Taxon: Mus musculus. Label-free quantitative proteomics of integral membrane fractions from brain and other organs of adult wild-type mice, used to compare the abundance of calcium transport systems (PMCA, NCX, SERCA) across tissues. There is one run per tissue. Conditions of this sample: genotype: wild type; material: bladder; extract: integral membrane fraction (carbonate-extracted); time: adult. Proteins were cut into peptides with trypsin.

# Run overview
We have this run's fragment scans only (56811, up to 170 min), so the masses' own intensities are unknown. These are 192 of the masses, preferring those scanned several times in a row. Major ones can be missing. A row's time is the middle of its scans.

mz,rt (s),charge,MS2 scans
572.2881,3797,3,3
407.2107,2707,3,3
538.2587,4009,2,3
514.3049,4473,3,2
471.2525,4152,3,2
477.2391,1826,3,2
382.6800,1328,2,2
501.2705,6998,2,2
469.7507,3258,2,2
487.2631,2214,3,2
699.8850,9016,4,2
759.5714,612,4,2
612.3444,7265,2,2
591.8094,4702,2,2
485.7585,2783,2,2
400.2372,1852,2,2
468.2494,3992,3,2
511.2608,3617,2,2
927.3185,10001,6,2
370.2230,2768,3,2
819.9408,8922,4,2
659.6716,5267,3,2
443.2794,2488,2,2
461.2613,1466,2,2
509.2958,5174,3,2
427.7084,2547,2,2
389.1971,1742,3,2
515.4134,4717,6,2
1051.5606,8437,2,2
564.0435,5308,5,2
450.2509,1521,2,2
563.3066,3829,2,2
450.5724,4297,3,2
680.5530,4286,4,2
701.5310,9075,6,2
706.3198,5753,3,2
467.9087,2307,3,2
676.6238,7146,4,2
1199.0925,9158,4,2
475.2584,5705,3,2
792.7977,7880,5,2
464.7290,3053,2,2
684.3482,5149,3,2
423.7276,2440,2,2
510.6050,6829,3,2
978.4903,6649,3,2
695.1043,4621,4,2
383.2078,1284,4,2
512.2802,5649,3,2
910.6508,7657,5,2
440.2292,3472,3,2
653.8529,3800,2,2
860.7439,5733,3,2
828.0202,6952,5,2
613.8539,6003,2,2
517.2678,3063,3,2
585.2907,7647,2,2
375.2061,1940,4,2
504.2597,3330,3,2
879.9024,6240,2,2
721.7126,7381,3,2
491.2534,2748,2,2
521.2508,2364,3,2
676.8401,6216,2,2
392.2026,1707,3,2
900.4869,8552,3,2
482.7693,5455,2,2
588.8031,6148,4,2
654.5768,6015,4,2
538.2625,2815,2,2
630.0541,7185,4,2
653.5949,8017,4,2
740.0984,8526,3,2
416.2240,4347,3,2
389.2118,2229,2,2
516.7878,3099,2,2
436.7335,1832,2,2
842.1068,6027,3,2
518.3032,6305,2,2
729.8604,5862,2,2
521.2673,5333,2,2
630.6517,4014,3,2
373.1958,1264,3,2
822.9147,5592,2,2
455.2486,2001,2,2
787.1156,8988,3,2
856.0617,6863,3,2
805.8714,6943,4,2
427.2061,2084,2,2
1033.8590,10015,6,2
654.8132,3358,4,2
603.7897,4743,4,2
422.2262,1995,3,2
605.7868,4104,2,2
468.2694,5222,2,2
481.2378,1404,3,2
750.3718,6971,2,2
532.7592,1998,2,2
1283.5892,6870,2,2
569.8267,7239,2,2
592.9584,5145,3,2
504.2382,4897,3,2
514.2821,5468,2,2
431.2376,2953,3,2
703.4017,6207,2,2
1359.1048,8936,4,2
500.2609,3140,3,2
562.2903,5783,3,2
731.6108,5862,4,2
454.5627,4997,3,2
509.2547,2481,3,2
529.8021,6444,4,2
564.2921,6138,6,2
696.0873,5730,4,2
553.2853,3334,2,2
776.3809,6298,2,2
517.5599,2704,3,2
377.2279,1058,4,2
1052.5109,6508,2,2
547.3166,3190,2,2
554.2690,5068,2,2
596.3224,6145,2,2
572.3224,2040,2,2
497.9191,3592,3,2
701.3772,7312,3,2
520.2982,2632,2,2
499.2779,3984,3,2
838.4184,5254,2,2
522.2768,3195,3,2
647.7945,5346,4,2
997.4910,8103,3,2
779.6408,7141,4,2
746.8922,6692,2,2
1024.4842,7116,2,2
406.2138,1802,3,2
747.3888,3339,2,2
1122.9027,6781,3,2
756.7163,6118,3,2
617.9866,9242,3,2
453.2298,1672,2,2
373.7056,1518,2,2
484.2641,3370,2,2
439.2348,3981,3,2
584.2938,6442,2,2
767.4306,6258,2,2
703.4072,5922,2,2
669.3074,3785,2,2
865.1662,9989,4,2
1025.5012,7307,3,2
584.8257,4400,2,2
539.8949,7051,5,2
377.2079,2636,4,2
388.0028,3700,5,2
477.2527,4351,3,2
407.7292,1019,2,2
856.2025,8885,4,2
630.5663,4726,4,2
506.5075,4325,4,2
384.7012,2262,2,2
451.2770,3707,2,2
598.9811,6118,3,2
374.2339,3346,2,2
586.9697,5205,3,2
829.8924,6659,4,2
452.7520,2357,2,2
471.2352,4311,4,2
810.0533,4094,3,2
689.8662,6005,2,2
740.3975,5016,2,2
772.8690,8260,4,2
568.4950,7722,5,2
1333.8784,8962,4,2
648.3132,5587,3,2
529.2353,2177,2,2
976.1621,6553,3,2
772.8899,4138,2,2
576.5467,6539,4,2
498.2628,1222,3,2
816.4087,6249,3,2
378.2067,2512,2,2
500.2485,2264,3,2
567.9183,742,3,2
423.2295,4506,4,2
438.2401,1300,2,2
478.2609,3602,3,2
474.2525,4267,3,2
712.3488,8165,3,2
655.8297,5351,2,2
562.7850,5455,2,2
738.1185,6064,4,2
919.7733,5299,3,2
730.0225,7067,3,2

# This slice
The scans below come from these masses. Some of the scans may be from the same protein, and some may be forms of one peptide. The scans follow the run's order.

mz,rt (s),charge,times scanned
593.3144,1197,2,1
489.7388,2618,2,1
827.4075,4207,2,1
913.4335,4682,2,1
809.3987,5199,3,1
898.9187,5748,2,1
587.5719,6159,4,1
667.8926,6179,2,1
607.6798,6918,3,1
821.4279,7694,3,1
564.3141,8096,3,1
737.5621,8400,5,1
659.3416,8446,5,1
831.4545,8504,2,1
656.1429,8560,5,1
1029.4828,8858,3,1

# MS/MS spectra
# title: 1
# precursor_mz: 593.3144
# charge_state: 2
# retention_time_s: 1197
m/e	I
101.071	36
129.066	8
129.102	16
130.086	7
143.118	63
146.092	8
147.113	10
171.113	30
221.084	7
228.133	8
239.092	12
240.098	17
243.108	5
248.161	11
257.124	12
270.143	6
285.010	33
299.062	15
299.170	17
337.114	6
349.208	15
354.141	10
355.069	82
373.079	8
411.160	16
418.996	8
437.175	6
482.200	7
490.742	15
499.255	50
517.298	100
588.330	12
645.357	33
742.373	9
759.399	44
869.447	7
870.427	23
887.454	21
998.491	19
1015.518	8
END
Fragment matches: y1 = 147.113 | y2 = 248.161 | y3 = 349.208 | y5 = 517.298 | y6 = 588.330 | y7 = 645.357 | y8 = 759.399 | y9 = 887.454 | y10 = 1015.518 | b2 = 171.113 | b3 = 299.170 | y1-H2O = 129.102 | y1-NH3 = 130.086 | y8-NH3 = 742.373 | y9-H2O = 869.447 | y9-NH3 = 870.427 | y10-NH3 = 998.491 | y10-H2O++ = 499.255 | a2 = 143.118 | int. GA = 129.066 | int. VQ = 228.133 | int. QN = 243.108 | int. QQ = 257.124 | int. PAT = 270.143 | imm Q = 101.071
Best match: AVQQNGAPATTK
Confidence: firm, 99%
Could also be: n/a
Source protein: Very long chain fatty acid elongase 1 (Elovl1, Q9JLJ5)

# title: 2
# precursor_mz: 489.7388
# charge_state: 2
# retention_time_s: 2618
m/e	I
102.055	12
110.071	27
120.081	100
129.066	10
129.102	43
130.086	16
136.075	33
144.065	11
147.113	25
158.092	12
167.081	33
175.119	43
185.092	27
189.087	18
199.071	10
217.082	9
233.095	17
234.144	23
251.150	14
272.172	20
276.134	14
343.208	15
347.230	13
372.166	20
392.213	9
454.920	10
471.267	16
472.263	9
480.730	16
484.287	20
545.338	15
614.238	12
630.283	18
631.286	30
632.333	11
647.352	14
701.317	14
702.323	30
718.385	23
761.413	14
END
Fragment matches: y1 = 147.113 | y2 = 234.144 | y3 = 347.230 | y4 = 484.287 | y5 = 647.352 | y6 = 718.385 | y1-H2O = 129.102 | y1-NH3 = 130.086 | b5-H2O = 614.238 | a1 = 102.055 | a2 = 233.095 | precursor-H2O++ = 480.730 | int. AYH = 372.166 | imm H = 110.071 | imm Y = 136.075
Best match: EMAYHLSK
Confidence: firm, 99%
Could also be: n/a
Source protein: 11-beta-hydroxysteroid dehydrogenase 1 (Hsd11b1, P50172)

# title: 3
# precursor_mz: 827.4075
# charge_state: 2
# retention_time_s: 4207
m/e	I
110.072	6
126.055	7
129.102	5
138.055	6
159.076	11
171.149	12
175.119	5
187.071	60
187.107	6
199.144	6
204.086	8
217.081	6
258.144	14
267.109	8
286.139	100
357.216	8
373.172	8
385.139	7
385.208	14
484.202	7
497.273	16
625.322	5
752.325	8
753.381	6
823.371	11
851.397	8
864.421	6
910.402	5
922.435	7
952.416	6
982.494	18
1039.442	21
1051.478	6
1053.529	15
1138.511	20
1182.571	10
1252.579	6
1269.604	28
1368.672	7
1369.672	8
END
Fragment matches: y4 = 497.273 | y6 = 753.381 | y8 = 982.494 | y9 = 1053.529 | y10 = 1182.571 | y11 = 1269.604 | y12 = 1368.672 | b2 = 187.071 | b3 = 286.139 | b4 = 385.208 | y7-NH3 = 864.421 | y11-NH3 = 1252.579 | a2 = 159.076 | a3 = 258.144 | int. VV-CO = 171.149 | int. VS = 187.107 | int. VV = 199.144 | int. SE = 217.081 | int. HE = 267.109 | imm H = 110.072 | y12 isotope = 1369.672
Best match: GEVVSEATQQQHEVL
Confidence: firm, 99%
Could also be: n/a
Source protein: Desmin (Des, P31001)

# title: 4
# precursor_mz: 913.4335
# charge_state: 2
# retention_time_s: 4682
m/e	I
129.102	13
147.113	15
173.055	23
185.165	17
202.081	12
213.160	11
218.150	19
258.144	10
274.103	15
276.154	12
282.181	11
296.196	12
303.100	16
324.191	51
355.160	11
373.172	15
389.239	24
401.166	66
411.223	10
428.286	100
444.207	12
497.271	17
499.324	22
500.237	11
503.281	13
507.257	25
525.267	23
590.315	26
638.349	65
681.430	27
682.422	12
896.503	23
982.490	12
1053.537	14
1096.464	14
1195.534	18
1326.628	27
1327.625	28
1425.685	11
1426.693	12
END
Fragment matches: y4 = 497.271 | y8 = 982.490 | y9 = 1053.537 | y11 = 1326.628 | y12 = 1425.685 | b2 = 173.055 | b4 = 401.166 | b5 = 500.237 | y2-H2O = 213.160 | a3 = 274.103 | a4 = 373.172 | int. VSE[Carbamidomethyl]A = 444.207 | y11 isotope = 1327.625 | y12 isotope = 1426.693
Best match: DGEVVSE[Carbamidomethyl]ATQQQHEVL
Confidence: tentative, 40%
Could also be: n/a
Source protein: Desmin (Des, P31001), if the peptide is right

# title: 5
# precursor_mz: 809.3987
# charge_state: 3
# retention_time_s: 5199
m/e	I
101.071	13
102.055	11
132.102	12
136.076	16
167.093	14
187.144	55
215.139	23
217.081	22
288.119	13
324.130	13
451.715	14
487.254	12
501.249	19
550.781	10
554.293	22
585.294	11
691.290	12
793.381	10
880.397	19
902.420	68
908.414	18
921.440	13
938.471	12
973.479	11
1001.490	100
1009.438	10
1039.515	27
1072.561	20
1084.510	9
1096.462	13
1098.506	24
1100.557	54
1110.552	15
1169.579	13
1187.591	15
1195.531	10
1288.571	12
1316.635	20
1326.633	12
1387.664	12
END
Fragment matches: y1 = 132.102 | y4 = 554.293 | y7 = 938.471 | y8 = 1039.515 | y9 = 1110.552 | y11 = 1326.633 | b2 = 215.139 | b8 = 902.420 | b8++ = 451.715 | b9 = 1001.490 | b9++ = 501.249 | b10 = 1100.557 | b10++ = 550.781 | b11 = 1187.591 | b12 = 1316.635 | b13 = 1387.664 | b19++ = 1098.506 | y6-NH3 = 793.381 | y7-NH3 = 921.440 | b11-H2O = 1169.579 | b11-H2O++ = 585.294 | a2 = 187.144 | a10 = 1072.561 | int. SE = 217.081 | int. SEA = 288.119 | int. H[Carbamidomethyl]E = 324.130 | imm Q = 101.071 | imm E = 102.055
Best match: TIETRDGEVVSEATQQQH[Carbamidomethyl]EVL
Confidence: tentative, 55%
Could also be: TIETRDGEVVSEATQQQHE[Carbamidomethyl]VL - speculative, 20%
Same sequence; the site is what is uncertain.
Source protein: Desmin (Des, P31001), if the peptide is right

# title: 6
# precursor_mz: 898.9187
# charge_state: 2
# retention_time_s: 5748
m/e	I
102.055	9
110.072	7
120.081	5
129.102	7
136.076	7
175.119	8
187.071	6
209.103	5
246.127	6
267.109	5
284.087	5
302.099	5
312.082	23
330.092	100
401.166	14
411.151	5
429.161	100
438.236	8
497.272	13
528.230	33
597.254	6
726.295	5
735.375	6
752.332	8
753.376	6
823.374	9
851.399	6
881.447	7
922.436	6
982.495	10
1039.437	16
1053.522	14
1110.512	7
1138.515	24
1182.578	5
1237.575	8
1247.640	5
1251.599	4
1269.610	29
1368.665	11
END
Compared with scan 3, this peptide measures about 143.02 Da heavier. Shared peaks include scan 3's y4, y8, y9, y10, y11 and y12. Moved by the same mass: scan 3's b2 to 330.092 (b3 here), b3 to 429.161 (b4 here), b4 to 528.230 (b5 here).
Fragment matches: y4 = 497.272 | y7 = 881.447 | y8 = 982.495 | y9 = 1053.522 | y10 = 1182.578 | y11 = 1269.610 | y12 = 1368.665 | b3 = 330.092 | b4 = 429.161 | b5 = 528.230 | y6-H2O = 735.375 | y11-H2O = 1251.599 | b3-H2O = 312.082 | b4-H2O = 411.151 | b6-H2O = 597.254 | b7-H2O = 726.295 | a3 = 302.099 | a4 = 401.166 | int. GE = 187.071 | int. HE = 267.109 | imm E = 102.055 | imm H = 110.072
Best match: [Formyl]-DGEVVSEATQQQHEVL
Confidence: good, 85%
Could also be: n/a
Source protein: Desmin (Des, P31001)

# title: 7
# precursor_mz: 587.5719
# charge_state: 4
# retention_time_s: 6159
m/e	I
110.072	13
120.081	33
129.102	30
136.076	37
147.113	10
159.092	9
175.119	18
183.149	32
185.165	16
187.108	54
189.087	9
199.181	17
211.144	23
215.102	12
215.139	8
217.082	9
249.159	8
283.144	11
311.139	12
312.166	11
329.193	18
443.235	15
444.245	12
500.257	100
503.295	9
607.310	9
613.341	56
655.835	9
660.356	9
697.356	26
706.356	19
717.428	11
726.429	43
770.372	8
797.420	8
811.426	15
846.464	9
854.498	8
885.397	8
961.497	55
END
Fragment matches: y1 = 175.119 | y3 = 329.193 | y4 = 443.235 | y5 = 500.257 | y6 = 613.341 | y7 = 726.429 | b4 = 444.245 | b5 = 607.310 | b6 = 770.372 | b7 = 885.397 | b11++ = 655.835 | b12++ = 706.356 | b14++ = 811.426 | y3-NH3 = 312.166 | b12-H2O++ = 697.356 | int. PL-CO = 183.149 | int. SE-CO = 189.087 | int. PL = 211.144 | int. LT = 215.139 | int. SE = 217.082 | imm Y = 136.076
Best match: KSEVYYDKSPLTPILLGNPGR
Confidence: firm, 99%
Could also be: n/a
Source protein: 11-beta-hydroxysteroid dehydrogenase 1 (Hsd11b1, P50172)

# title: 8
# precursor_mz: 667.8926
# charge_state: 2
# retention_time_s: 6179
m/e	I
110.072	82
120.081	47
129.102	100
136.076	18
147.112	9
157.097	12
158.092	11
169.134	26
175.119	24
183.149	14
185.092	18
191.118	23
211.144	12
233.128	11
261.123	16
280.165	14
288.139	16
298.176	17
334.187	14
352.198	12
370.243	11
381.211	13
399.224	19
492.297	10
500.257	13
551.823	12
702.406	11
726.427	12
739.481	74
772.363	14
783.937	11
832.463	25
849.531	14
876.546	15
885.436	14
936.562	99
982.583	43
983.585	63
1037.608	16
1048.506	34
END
Against scan 7, the neutral mass is about 1012.49 Da lighter. Recurring here: scan 7's y1, y5 and y7.
Fragment matches: y1 = 175.119 | y5 = 500.257 | y7 = 726.427 | y9 = 936.562 | y10 = 1037.608 | b2 = 185.092 | b3 = 298.176 | b4 = 399.224 | y1-NH3 = 158.092 | b3-H2O = 280.165 | b4-H2O = 381.211 | a2 = 157.097
Best match: SPLTPILLGNPGR
Confidence: firm, 99%
Could also be: n/a
Source protein: 11-beta-hydroxysteroid dehydrogenase 1 (Hsd11b1, P50172)

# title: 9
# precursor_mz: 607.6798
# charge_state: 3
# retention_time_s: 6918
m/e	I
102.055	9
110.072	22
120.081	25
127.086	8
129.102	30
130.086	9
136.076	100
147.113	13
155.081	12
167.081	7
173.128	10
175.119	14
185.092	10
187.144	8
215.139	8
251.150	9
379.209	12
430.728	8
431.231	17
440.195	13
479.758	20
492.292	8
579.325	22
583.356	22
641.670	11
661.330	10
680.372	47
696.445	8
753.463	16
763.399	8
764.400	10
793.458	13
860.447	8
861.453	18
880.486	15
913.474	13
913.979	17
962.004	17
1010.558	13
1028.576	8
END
Fragment matches: y1 = 175.119 | y3 = 379.209 | y4 = 492.292 | y5 = 579.325 | y6 = 680.372 | y7 = 793.458 | y8 = 880.486 | b5 = 583.356 | b6 = 696.445 | b7 = 753.463 | b10 = 1028.576 | b2-NH3++ = 127.086 | b10-H2O = 1010.558 | imm E = 102.055 | imm F = 120.081
Best match: RLIAELGSTSITSLGFR
Confidence: firm, 99%
Could also be: n/a
Source protein: Protein FAM3C (Fam3c, Q91VU0)

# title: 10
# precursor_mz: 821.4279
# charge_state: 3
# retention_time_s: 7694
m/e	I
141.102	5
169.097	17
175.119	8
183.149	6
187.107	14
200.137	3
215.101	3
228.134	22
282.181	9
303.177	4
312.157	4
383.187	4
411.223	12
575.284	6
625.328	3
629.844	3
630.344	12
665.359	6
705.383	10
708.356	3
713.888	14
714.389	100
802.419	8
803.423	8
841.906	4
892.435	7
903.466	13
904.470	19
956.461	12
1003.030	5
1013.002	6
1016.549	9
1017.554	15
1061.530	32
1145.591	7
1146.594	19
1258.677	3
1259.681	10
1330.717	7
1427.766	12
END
Fragment matches: y1 = 175.119 | y2 = 303.177 | y9++ = 575.284 | y14++ = 841.906 | y15++ = 892.435 | y16++ = 956.461 | y17++ = 1013.002 | y18++ = 1061.530 | b2 = 228.134 | a2 = 200.137
Best match: INLPIQTFSALN[Deamidated]FRETSPEQR
Confidence: good, 85%
Could also be: n/a
Source protein: Desmin (Des, P31001)

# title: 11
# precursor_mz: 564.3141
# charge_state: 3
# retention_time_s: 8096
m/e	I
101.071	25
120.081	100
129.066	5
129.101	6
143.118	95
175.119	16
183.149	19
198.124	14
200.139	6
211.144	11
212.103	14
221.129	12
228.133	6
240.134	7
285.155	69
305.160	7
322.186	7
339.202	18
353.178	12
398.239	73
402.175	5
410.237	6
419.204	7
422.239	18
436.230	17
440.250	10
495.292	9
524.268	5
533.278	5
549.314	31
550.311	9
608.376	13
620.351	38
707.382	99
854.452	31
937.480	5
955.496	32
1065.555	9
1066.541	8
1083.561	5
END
Fragment matches: y1 = 175.119 | y2 = 322.186 | y3 = 436.230 | y4 = 549.314 | y5 = 620.351 | y6 = 707.382 | y7 = 854.452 | y8 = 955.496 | y9 = 1083.561 | b2 = 285.155 | b3 = 398.239 | b4 = 495.292 | b5 = 608.376 | y2-NH3 = 305.160 | y3-NH3 = 419.204 | y8-H2O = 937.480 | y9-H2O = 1065.555 | y9-H2O++ = 533.278 | a1 = 143.118 | int. LP-CO = 183.149 | int. NL-CO = 200.139 | int. LP = 211.144 | int. NL = 228.133 | int. PIQ = 339.202 | int. PIQT = 440.250 | imm Q = 101.071 | imm F = 120.081
Best match: [Carbamidomethyl]-INLPIQTFSALNFR
Confidence: fair, 75%
Could also be: n/a
Source protein: Desmin (Des, P31001), if the peptide is right

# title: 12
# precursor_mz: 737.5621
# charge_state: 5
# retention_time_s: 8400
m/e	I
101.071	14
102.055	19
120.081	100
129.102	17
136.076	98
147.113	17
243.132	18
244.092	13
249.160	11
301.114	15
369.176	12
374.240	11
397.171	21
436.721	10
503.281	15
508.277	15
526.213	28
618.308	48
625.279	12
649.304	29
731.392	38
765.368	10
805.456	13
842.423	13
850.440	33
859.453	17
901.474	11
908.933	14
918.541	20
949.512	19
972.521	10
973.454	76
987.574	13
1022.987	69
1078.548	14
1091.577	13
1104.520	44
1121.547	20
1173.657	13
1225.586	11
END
Fragment matches: y1 = 147.113 | y3 = 374.240 | y4 = 503.281 | y5 = 618.308 | y6 = 731.392 | y7 = 859.453 | y9 = 1121.547 | b7++ = 436.721 | b15++ = 908.933 | b16++ = 973.454 | b16+++ = 649.304 | b17++ = 1022.987 | b18++ = 1104.520 | b20++ = 1225.586 | y1-H2O = 129.102 | y7-NH3 = 842.423 | b10-NH3++ = 625.279 | int. EL = 243.132 | int. DQ = 244.092 | imm Q = 101.071 | imm E = 102.055 | imm F = 120.081 | imm Y = 136.076
Best match: IHHELNQFC[Carbamidomethyl]SAHTLQEVYIELFDQIDENLK
Confidence: good, 90%
Could also be: n/a
Source protein: Erlin-1 (Erlin1, Q91X78)

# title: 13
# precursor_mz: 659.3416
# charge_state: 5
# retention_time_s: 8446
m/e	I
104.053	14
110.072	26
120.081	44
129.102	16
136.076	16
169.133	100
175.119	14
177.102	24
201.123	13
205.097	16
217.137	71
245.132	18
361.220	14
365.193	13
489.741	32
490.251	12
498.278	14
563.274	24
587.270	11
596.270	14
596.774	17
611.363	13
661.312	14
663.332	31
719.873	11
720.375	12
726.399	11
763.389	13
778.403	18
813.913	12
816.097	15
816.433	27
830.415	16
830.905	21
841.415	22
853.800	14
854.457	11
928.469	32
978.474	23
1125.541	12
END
Fragment matches: y1 = 175.119 | y3 = 361.220 | y4 = 498.278 | y5 = 611.363 | y7 = 841.415 | y8 = 978.474 | y8++ = 489.741 | y9 = 1125.541 | y9++ = 563.274 | y11++ = 663.332 | y12++ = 719.873 | y13++ = 763.389 | y14++ = 813.913 | y16++ = 928.469 | y20+++ = 778.403 | y21+++ = 816.097 | y22+++ = 853.800 | b2 = 245.132 | a2 = 217.137 | int. SL = 201.123 | int. LNH = 365.193 | imm M = 104.053 | imm H = 110.072 | imm F = 120.081 | y12++ isotope = 720.375 | y21+++ isotope = 816.433
Best match: LMGGLDM[Oxidation]LILNHITQTSLSLFHDDIHSVR
Confidence: good, 95%
Could also be: n/a
Source protein: 11-beta-hydroxysteroid dehydrogenase 1 (Hsd11b1, P50172)

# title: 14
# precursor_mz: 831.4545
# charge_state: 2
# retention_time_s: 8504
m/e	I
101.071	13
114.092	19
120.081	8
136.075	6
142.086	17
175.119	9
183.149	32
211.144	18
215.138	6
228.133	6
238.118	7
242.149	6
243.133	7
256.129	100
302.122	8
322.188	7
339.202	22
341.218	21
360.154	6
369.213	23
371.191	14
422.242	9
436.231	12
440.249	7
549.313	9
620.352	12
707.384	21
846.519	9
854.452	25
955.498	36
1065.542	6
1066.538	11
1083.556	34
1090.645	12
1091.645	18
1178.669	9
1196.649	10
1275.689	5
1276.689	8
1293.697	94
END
Fragment matches: y1 = 175.119 | y2 = 322.188 | y3 = 436.231 | y4 = 549.313 | y5 = 620.352 | y6 = 707.384 | y7 = 854.452 | y8 = 955.498 | y9 = 1083.556 | y10 = 1196.649 | y11 = 1293.697 | b1 = 142.086 | b2 = 256.129 | b3 = 369.213 | y9-H2O = 1065.542 | y9-NH3 = 1066.538 | y11-H2O = 1275.689 | b2-H2O = 238.118 | a1 = 114.092 | a2 = 228.133 | a3 = 341.218 | int. LP-CO = 183.149 | int. LP = 211.144 | int. IQ = 242.149 | int. PIQ = 339.202 | int. PIQT = 440.249 | imm Q = 101.071 | imm F = 120.081 | y11-H2O isotope = 1276.689
Best match: [Formyl]-INLPIQTFSALNFR
Confidence: good, 85%
Could also be: n/a
Source protein: Desmin (Des, P31001)

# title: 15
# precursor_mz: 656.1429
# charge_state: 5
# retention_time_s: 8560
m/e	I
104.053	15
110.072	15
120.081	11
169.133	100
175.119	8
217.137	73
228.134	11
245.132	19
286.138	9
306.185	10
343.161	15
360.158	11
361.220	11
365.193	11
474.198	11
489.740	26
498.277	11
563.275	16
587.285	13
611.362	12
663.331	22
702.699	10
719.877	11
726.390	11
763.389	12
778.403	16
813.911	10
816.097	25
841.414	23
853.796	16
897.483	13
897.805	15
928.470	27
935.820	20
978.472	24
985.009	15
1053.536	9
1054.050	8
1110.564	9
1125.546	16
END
Compared with scan 13, the neutral mass is about 15.99 Da lighter. Shared peaks include that scan's y11++, y12++, y13++, y14++, y16++, y20+++, y21+++ and y22+++.
Fragment matches: y1 = 175.119 | y3 = 361.220 | y4 = 498.277 | y5 = 611.362 | y5++ = 306.185 | y6 = 726.390 | y7 = 841.414 | y8 = 978.472 | y8++ = 489.740 | y9 = 1125.546 | y9++ = 563.275 | y11++ = 663.331 | y12++ = 719.877 | y13++ = 763.389 | y14++ = 813.911 | y16++ = 928.470 | y17++ = 985.009 | y18++ = 1053.536 | y18+++ = 702.699 | y19++ = 1110.564 | y20+++ = 778.403 | y21+++ = 816.097 | y22+++ = 853.796 | y23+++ = 897.483 | y24+++ = 935.820 | b2 = 245.132 | b6 = 587.285 | a2 = 217.137 | int. LN = 228.134 | int. GLD = 286.138 | int. GGLD = 343.161 | int. LDM = 360.158 | int. LNH = 365.193 | imm M = 104.053 | imm H = 110.072 | imm F = 120.081
Best match: LMGGLDMLILNHITQTSLSLFHDDIHSVR
Confidence: firm, 99%
Could also be: n/a
Source protein: 11-beta-hydroxysteroid dehydrogenase 1 (Hsd11b1, P50172)

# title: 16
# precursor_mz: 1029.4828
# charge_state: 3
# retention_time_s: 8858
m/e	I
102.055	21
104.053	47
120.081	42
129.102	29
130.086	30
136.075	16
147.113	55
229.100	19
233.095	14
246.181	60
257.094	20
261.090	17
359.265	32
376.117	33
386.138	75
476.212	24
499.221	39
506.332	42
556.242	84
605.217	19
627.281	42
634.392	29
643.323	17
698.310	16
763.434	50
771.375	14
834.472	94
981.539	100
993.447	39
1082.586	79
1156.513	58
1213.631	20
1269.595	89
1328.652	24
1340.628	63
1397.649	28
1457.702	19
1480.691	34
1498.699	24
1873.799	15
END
Fragment matches: y1 = 147.113 | y2 = 246.181 | y3 = 359.265 | y4 = 506.332 | y5 = 634.392 | y6 = 763.434 | y7 = 834.472 | y8 = 981.539 | y9 = 1082.586 | y10 = 1213.631 | y11 = 1328.652 | y12 = 1457.702 | b2 = 257.094 | b3 = 386.138 | b4 = 499.221 | b5 = 556.242 | b6 = 627.281 | b10 = 993.447 | b11 = 1156.513 | b12 = 1269.595 | b13 = 1340.628 | b14 = 1397.649 | b15 = 1498.699 | b18 = 1873.799 | y1-H2O = 129.102 | y1-NH3 = 130.086 | b15-H2O = 1480.691 | a2 = 229.100 | int. TM = 233.095 | int. ME = 261.090 | int. MED = 376.117 | int. FAEQ = 476.212 | imm E = 102.055 | imm M = 104.053 | imm F = 120.081 | imm Y = 136.075
Best match: C[Pyro-carbamidomethyl]LELGAASAHYIAGTMEDMTFAEQFIVK
Confidence: fair, 75%
Could also be: n/a
Source protein: 11-beta-hydroxysteroid dehydrogenase 1 (Hsd11b1, P50172), if the peptide is right

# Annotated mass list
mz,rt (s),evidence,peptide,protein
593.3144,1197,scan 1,AVQQNGAPATTK,Elovl1
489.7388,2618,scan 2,EMAYHLSK,Hsd11b1
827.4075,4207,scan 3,GEVVSEATQQQHEVL,Des
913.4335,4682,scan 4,DGEVVSE[Carbamidomethyl]ATQQQHEVL (only a guess),"Des, if the peptide is right"
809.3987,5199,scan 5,TIETRDGEVVSEATQQQH[Carbamidomethyl]EVL (uncertain),"Des, if the peptide is right"
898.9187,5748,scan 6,[Formyl]-DGEVVSEATQQQHEVL,Des
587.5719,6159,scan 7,KSEVYYDKSPLTPILLGNPGR,Hsd11b1
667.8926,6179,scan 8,SPLTPILLGNPGR,Hsd11b1
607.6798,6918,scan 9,RLIAELGSTSITSLGFR,Fam3c
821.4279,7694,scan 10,INLPIQTFSALN[Deamidated]FRETSPEQR,Des
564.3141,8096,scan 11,[Carbamidomethyl]-INLPIQTFSALNFR (uncertain),"Des, if the peptide is right"
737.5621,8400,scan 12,IHHELNQFC[Carbamidomethyl]SAHTLQEVYIELFDQIDENLK,Erlin1
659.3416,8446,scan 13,LMGGLDM[Oxidation]LILNHITQTSLSLFHDDIHSVR,Hsd11b1
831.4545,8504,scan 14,[Formyl]-INLPIQTFSALNFR,Des
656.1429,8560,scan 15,LMGGLDMLILNHITQTSLSLFHDDIHSVR,Hsd11b1
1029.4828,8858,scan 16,C[Pyro-carbamidomethyl]LELGAASAHYIAGTMEDMTFAEQFIVK (uncertain),"Hsd11b1, if the peptide is right"

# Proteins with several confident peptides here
- Scans 2, 7, 8, 13 and 15: 4 peptides of 11-beta-hydroxysteroid dehydrogenase 1 (Hsd11b1, P50172). These scans cover residues 49-56, 109-137 and 253-273 of its 292 residues. Scan 16 may belong here too.
- Scans 3, 6, 10 and 14: 4 peptides of Desmin (Des, P31001). These scans cover residues 415-435 and 454-469 of its 469 residues. Scans 4, 5 and 11 may belong here too.